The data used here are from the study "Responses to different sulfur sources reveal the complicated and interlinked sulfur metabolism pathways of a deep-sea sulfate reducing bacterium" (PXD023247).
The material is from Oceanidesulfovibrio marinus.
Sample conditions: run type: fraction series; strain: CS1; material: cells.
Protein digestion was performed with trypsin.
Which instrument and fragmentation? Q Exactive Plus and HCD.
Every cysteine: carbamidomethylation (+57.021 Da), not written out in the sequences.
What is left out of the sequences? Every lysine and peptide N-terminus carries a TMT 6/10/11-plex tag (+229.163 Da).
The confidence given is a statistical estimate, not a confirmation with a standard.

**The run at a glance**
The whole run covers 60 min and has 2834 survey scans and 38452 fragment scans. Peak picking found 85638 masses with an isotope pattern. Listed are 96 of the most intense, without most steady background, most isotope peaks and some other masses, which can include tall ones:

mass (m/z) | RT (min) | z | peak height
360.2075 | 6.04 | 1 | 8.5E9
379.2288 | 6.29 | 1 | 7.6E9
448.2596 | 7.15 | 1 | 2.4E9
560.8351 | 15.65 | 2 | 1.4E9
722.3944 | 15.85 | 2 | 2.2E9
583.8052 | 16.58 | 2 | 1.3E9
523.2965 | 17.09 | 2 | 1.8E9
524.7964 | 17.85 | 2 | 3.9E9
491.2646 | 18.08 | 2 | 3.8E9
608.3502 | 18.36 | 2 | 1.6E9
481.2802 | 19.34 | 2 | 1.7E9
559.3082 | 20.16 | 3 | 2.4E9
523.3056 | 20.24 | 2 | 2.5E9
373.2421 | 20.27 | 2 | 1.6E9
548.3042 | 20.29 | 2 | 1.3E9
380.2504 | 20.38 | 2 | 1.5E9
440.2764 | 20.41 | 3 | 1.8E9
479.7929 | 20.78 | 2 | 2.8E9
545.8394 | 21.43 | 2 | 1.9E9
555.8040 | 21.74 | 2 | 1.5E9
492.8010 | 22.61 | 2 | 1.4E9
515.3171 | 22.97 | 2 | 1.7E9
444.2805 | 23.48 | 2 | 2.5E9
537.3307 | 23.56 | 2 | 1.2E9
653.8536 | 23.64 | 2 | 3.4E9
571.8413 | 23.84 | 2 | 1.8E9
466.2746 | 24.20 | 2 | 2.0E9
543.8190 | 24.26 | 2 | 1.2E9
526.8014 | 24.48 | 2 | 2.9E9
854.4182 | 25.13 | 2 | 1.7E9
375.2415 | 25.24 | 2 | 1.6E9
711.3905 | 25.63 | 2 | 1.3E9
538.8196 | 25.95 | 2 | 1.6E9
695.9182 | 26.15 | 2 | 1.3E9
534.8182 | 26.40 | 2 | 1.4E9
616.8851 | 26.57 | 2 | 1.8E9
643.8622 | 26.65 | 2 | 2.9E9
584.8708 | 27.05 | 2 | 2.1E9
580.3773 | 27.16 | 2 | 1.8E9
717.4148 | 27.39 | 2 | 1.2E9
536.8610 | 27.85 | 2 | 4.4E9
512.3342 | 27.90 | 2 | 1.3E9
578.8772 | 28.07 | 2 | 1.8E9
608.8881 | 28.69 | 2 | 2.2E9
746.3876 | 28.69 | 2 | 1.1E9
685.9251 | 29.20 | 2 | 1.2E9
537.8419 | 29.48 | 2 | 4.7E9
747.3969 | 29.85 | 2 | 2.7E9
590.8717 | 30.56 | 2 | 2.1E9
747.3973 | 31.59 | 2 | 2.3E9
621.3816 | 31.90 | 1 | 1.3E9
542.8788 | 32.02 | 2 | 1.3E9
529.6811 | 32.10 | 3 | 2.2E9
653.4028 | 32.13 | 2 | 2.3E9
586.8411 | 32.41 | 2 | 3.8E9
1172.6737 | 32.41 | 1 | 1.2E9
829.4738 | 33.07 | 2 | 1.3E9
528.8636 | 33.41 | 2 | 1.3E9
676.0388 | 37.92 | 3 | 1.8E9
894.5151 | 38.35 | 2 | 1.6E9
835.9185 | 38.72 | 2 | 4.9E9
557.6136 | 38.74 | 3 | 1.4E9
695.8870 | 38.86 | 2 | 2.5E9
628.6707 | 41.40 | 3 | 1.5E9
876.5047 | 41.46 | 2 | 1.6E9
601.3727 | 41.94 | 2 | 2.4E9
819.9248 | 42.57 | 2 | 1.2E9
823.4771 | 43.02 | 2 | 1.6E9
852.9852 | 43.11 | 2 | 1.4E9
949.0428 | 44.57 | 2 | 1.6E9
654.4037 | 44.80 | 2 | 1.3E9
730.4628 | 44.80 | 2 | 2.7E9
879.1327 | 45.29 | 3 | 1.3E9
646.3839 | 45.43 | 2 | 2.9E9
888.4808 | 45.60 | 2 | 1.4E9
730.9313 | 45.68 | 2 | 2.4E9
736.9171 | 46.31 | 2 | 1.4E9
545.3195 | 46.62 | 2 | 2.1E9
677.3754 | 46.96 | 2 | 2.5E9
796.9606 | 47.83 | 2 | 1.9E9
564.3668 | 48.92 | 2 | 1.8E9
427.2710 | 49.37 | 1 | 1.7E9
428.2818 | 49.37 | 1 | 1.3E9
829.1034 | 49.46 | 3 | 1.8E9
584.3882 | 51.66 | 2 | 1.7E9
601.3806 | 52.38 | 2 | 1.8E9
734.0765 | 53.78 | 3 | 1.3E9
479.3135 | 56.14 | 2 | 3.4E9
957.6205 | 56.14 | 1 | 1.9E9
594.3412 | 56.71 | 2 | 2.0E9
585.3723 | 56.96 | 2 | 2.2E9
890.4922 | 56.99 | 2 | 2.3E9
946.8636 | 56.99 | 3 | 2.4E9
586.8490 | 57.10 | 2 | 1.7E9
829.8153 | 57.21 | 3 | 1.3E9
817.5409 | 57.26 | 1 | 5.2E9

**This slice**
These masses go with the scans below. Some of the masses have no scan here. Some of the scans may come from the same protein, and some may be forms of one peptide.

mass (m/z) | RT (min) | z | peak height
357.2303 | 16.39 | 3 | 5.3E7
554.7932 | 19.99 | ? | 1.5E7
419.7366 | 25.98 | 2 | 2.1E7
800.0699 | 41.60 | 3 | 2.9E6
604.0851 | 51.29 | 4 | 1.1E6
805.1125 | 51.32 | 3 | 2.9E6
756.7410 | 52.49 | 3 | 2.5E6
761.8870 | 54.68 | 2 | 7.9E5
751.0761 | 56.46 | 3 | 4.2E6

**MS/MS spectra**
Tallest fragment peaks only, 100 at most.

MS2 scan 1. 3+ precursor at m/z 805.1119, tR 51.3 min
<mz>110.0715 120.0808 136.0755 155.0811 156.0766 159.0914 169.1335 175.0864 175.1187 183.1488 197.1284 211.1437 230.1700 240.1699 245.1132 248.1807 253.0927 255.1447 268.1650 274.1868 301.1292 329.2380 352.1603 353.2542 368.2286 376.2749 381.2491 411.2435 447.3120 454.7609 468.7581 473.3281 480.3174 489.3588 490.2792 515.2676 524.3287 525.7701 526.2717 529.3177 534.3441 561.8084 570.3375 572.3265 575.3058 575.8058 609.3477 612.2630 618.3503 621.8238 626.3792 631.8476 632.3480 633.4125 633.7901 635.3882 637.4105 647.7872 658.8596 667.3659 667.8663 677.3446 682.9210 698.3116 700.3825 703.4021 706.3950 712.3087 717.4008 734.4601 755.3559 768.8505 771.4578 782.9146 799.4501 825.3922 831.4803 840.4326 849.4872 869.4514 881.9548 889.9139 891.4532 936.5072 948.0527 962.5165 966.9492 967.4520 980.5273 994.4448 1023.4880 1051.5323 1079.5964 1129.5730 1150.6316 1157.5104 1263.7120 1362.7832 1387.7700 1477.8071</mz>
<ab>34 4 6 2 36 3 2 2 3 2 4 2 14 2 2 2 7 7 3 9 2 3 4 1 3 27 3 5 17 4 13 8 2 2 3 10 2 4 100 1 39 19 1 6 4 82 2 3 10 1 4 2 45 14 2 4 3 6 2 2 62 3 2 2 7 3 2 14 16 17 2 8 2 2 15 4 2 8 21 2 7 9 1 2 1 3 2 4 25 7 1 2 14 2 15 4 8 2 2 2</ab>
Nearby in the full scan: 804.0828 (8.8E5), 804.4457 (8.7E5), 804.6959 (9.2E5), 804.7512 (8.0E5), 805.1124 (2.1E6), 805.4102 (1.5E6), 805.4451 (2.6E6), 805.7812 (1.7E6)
Annotated peaks:
- 376.2749: y1
- 447.3120: y2
- 534.3441: y3
- 633.4125: y4
- 734.4601: y5
- 849.4872: y6
- 980.5273: y7
- 1079.5964: y8
- 1150.6316: y9
- 1362.7832: y11
- 1477.8071: y12
- 329.2380: b1
- 572.3265: b4
- 700.3825: b5
- 799.4501: b6
- 936.5072: b7
- 468.7581: b7(2+)
- 1051.5323: b8
- 526.2717: b8(2+)
- 575.8058: b9(2+)
- 632.3480: b10(2+)
- 667.8663: b11(2+)
- 717.4008: b12(2+)
- 782.9146: b13(2+)
- 840.4326: b14(2+)
- 831.4803: y6-H2O
- 962.5165: y7-H2O
- 658.8596: b11-H2O(2+)
- 881.9548: b15-H2O(2+)
- 771.4578: a6
- 253.0927: int HD
- 352.1603: int VHD
- 110.0715: immonium H
- 230.1700: tag ion
Best hit: VGADQVHDVIAVMDTVSAK
Estimated confidence: very strong
Source protein: Chemotaxis protein (DQK91_20295, A0A6P1ZBX9)

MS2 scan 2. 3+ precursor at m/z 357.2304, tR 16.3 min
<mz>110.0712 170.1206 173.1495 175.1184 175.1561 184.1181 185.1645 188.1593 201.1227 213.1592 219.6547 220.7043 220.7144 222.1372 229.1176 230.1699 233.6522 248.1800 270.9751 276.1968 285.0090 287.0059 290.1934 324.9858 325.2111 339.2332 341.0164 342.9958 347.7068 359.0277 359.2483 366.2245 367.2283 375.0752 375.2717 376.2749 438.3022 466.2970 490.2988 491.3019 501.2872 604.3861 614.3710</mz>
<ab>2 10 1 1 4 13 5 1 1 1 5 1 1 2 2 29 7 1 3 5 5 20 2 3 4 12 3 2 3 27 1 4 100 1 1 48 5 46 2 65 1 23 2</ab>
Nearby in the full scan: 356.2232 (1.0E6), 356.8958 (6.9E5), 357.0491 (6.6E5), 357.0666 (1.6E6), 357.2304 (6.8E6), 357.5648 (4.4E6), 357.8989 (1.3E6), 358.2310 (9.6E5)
Annotated peaks: none
Best hit: unassigned

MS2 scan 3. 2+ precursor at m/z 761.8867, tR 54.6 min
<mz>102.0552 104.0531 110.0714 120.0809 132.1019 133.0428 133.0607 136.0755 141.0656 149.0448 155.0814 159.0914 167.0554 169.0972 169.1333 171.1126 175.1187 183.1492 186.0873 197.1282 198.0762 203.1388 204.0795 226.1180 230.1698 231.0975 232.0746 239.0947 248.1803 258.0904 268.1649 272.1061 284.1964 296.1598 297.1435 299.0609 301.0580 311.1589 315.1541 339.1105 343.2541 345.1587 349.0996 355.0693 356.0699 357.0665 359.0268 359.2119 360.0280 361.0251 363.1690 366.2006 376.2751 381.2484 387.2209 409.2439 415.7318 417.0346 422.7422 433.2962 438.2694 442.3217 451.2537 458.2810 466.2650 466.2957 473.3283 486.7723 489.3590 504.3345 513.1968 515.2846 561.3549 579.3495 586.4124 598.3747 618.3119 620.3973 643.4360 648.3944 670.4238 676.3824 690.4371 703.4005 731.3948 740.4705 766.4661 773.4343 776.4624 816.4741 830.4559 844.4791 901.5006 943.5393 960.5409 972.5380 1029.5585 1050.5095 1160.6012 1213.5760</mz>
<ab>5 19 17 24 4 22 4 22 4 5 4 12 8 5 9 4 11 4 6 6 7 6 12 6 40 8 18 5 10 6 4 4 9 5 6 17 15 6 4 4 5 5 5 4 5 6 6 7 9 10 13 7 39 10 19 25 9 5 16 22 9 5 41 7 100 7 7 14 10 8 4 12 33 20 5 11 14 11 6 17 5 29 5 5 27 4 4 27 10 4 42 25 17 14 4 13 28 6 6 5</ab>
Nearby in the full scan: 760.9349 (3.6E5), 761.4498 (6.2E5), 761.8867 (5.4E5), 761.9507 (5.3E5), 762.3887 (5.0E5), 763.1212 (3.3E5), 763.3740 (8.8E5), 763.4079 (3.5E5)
Annotated peaks:
- 132.1019: y1
- 203.1388: y2
- 363.1690: y3
- 359.2119: b1
- 458.2810: b2
- 618.3119: b3
- 731.3948: b4
- 844.4791: b5
- 901.5006: b6
- 972.5380: b7
- 1029.5585: b8
- 1160.6012: b9
- 345.1587: y3-H2O
- 703.4005: a4
- 102.0552: immonium E
- 104.0531: immonium M
- 133.0428: immonium C(cam)
- 230.1698: tag ion
Best hit: EVCLLGAGMCAL
Estimated confidence: very strong
Source protein: Methyltransferase domain-containing protein (E8L03_06030, A0ABX6ND31)

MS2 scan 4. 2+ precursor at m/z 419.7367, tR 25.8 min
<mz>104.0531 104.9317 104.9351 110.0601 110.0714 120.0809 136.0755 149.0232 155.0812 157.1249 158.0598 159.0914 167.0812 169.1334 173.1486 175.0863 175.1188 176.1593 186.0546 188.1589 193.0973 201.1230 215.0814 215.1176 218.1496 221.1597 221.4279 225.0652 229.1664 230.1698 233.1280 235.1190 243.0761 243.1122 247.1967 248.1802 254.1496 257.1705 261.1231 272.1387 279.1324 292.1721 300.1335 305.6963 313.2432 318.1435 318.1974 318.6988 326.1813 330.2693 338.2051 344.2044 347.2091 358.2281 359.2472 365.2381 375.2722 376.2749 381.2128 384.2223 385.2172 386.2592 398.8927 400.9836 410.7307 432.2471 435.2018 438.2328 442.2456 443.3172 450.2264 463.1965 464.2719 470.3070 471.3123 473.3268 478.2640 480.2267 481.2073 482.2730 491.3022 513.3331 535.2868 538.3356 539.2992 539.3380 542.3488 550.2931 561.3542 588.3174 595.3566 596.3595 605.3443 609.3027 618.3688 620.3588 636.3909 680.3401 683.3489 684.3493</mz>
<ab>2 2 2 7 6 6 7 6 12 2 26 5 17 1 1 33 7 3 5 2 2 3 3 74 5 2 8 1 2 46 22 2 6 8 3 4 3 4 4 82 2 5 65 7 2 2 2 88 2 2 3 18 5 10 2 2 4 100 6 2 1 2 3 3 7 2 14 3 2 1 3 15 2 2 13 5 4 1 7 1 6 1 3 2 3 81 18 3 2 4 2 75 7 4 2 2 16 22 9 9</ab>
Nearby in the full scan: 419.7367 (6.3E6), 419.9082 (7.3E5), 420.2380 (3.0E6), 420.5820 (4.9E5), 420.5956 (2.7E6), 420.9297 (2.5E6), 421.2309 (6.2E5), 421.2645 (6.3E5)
Annotated peaks: none
Best hit: unassigned

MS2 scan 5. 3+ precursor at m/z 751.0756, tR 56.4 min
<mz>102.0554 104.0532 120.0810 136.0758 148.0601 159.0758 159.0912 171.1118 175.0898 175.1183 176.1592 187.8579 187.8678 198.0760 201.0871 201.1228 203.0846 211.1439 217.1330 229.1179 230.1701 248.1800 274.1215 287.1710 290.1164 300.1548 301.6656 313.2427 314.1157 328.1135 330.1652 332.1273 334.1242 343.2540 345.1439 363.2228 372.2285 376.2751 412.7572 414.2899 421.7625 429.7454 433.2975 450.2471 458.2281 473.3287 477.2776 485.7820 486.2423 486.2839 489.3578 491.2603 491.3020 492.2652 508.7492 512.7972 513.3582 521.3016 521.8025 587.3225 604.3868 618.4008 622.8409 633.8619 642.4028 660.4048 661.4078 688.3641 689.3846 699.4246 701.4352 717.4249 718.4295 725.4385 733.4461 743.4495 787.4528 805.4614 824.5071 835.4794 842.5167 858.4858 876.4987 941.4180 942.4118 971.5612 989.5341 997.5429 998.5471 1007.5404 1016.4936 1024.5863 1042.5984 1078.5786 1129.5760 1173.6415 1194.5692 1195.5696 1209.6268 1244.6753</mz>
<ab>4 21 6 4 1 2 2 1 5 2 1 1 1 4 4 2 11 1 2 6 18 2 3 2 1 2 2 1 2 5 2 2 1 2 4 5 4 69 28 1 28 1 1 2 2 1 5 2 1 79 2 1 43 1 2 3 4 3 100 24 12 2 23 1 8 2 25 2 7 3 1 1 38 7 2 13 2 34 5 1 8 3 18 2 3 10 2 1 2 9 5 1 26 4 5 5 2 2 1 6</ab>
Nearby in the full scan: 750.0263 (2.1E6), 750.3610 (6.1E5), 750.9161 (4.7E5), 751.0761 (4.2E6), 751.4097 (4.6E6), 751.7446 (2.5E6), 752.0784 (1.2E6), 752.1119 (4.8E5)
Annotated peaks:
- 376.2751: y1
- 491.3020: y2
- 604.3868: y3
- 661.4078: y4
- 718.4295: y5
- 805.4614: y6
- 876.4987: y7
- 1007.5404: y8
- 1078.5786: y9
- 1209.6268: y10
- 343.2540: b1
- 414.2899: b2
- 513.3582: b3
- 642.4028: b4
- 743.4495: b5
- 842.5167: b6
- 971.5612: b7
- 1042.5984: b8
- 1173.6415: b9
- 1244.6753: b10
- 787.4528: y6-H2O
- 858.4858: y7-H2O
- 429.7454: y7-H2O(2+)
- 989.5341: y8-H2O
- 725.4385: b5-H2O
- 824.5071: b6-H2O
- 1024.5863: b8-H2O
- 159.0758: int AS
- 171.1118: int AV
- 175.0898: int AM-CO
- 201.0871: int EA
- 201.1228: int TV
- 203.0846: int AM
- 229.1179: int VE
- 274.1215: int AMA
- 290.1164: int MAS
- 300.1548: int AVE
- 314.1157: int EAM-H2O
- 330.1652: int VET
- 332.1273: int EAM
- 334.1242: int MAM
- 102.0554: immonium E
- 104.0532: immonium M
- 230.1701: tag ion
Best hit: IAVETVEAMAMASGGIDK
Estimated confidence: very strong
Source protein: Chemotaxis protein (DQK91_20295, A0A6P1ZBX9)

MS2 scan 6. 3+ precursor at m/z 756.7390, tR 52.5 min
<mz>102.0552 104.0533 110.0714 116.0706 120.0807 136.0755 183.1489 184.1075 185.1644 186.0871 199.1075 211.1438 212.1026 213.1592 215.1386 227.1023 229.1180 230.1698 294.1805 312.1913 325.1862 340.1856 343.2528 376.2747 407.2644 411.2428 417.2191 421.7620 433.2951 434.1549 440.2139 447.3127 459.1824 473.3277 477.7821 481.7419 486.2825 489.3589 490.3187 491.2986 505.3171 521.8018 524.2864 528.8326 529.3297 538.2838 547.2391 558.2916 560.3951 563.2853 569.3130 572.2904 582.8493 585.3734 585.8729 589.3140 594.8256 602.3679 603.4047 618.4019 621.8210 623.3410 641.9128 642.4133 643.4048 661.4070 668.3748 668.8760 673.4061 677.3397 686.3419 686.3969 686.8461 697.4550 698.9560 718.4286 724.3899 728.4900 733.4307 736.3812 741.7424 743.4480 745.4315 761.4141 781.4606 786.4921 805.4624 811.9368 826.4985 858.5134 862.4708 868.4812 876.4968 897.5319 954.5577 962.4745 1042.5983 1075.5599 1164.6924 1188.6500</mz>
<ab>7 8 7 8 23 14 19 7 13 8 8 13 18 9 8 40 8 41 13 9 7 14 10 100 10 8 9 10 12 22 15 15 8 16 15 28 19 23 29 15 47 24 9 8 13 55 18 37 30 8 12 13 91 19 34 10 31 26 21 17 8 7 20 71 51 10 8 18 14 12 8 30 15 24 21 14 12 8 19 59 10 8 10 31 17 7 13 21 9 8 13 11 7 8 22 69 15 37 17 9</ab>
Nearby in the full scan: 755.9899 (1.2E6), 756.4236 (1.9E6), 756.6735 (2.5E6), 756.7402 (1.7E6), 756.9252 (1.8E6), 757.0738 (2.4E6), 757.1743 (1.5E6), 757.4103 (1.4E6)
Annotated peaks:
- 376.2747: y1
- 491.2986: y2
- 661.4070: y4
- 718.4286: y5
- 805.4624: y6
- 876.4968: y7
- 343.2528: b1
- 743.4480: b5
- 1042.5983: b8
- 294.1805: y3-NH3(2+)
- 102.0552: immonium E
- 104.0533: immonium M
- 230.1698: tag ion
Best hit: IAVETVEAMAM[Oxidation]ASGGIDK picked at isotope +1
Estimated confidence: weak
Other candidates: IAVETVEAM[Oxidation]AMASGGIDK picked at isotope +1 (very weak)
Source protein: Chemotaxis protein (DQK91_20295, A0A6P1ZBX9)

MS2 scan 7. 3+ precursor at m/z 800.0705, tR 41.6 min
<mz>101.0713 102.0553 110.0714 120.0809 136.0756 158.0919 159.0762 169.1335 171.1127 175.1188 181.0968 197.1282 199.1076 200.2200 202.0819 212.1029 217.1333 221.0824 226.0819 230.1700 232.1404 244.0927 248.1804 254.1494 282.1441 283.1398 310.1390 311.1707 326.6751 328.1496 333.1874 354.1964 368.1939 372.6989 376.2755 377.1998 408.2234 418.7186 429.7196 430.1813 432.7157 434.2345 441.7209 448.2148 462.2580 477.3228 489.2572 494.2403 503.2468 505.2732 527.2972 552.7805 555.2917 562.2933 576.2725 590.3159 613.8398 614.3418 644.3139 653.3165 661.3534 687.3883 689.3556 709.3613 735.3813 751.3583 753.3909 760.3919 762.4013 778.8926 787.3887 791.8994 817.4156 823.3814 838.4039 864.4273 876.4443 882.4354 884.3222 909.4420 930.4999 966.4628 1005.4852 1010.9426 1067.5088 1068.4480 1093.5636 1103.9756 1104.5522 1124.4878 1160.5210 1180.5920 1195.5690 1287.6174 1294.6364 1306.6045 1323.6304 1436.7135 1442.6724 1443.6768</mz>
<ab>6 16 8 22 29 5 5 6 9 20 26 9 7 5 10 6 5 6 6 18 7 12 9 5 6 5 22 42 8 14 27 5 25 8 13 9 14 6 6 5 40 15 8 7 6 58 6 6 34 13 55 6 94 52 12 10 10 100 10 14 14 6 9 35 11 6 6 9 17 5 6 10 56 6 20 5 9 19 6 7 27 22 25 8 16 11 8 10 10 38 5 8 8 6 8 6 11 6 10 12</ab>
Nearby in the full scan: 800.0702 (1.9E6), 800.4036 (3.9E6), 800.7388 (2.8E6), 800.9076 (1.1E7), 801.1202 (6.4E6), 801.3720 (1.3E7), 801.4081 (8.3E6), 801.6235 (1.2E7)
Annotated peaks:
- 175.1188: y1
- 333.1874: y3
- 448.2148: y4
- 576.2725: y5
- 689.3556: y6
- 760.3919: y7
- 817.4156: y8
- 930.4999: y9
- 1093.5636: y10
- 1180.5920: y11
- 1294.6364: y12
- 462.2580: b2
- 590.3159: b3
- 661.3534: b4
- 762.4013: b5
- 876.4443: b6
- 1005.4852: b7
- 1104.5522: b8
- 158.0919: y1-NH3
- 1287.6174: b10-H2O
- 101.0713: immonium Q
- 102.0553: immonium E
- 136.0756: immonium Y
- 230.1700: tag ion
Best hit: TMQATNEVNSYIGAIQDSAR
Estimated confidence: very strong
Source protein: Chemotaxis protein (DQK91_20295, A0A6P1ZBX9)

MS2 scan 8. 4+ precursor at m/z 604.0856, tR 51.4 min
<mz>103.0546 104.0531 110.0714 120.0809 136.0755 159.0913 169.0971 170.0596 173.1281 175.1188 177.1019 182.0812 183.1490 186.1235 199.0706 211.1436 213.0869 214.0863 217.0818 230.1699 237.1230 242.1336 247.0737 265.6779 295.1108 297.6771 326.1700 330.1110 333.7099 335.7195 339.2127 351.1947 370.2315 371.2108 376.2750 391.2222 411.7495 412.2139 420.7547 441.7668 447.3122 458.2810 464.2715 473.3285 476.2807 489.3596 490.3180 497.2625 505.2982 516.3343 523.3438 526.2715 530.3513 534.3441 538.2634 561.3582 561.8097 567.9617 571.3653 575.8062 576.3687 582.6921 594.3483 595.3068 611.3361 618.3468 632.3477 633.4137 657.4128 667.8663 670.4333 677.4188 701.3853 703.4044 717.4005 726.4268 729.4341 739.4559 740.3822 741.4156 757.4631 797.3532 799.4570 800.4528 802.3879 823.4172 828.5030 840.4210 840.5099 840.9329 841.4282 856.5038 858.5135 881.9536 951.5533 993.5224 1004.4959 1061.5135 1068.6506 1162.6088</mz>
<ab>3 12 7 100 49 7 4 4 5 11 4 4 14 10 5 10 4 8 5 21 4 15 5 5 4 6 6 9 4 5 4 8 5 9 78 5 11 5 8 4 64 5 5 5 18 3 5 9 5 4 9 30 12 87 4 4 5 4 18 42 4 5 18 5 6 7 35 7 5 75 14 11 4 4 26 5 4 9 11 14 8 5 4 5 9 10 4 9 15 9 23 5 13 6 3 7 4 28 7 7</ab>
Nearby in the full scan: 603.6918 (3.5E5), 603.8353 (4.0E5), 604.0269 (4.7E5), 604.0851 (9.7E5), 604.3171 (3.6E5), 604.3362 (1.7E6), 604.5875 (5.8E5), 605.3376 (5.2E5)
Same neutral mass as scan 1, at another charge and at about the same time. Shared peaks include scan 1's b9(2+), b10(2+), b11(2+), b12(2+), y1, y2, y3 and y4.
Annotated peaks:
- 376.2750: y1
- 447.3122: y2
- 534.3441: y3
- 633.4137: y4
- 799.4570: b6
- 526.2715: b8(2+)
- 575.8062: b9(2+)
- 632.3477: b10(2+)
- 667.8663: b11(2+)
- 717.4005: b12(2+)
- 516.3343: y3-H2O
- 881.9536: b15-H2O(2+)
- 104.0531: immonium M
- 110.0714: immonium H
- 230.1699: tag ion
Best hit: VGADQVHDVIAVMDTVSAK
Estimated confidence: very strong
Source protein: Chemotaxis protein (DQK91_20295, A0A6P1ZBX9)
Likely interfering peptide: VELVSTPLFM[Oxidation]AK, charge 3, m/z 603.69; its peaks: b2 458.2810, b3 571.3653, y3 594.3483, b4 670.4333, y4 741.4156, b5 757.4631, b6 858.5135, y6 951.5533, b8 1068.6506

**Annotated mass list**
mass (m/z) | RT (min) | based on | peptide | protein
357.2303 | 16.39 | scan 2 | no label | -
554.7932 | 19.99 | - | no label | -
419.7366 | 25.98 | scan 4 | no label | -
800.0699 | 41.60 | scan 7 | TMQATNEVNSYIGAIQDSAR | Chemotaxis protein (A0A6P1ZBX9)
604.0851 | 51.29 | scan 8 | VGADQVHDVIAVMDTVSAK | Chemotaxis protein (A0A6P1ZBX9)
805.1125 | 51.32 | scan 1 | VGADQVHDVIAVMDTVSAK | Chemotaxis protein (A0A6P1ZBX9)
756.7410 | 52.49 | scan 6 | IAVETVEAMAM[Oxidation]ASGGIDK picked at isotope +1 (site uncertain) | Chemotaxis protein (A0A6P1ZBX9)
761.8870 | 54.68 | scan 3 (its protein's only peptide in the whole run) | EVCLLGAGMCAL | Methyltransferase domain-containing protein (A0ABX6ND31) (rests on one peptide)
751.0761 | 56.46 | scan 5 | IAVETVEAMAMASGGIDK | Chemotaxis protein (A0A6P1ZBX9)

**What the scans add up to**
- Scans 1, 5, 6, 7 and 8: 3 peptides of Chemotaxis protein (DQK91_20295, A0A6P1ZBX9). These scans cover residues 304-322, 389-408 and 476-493 of its 513 residues.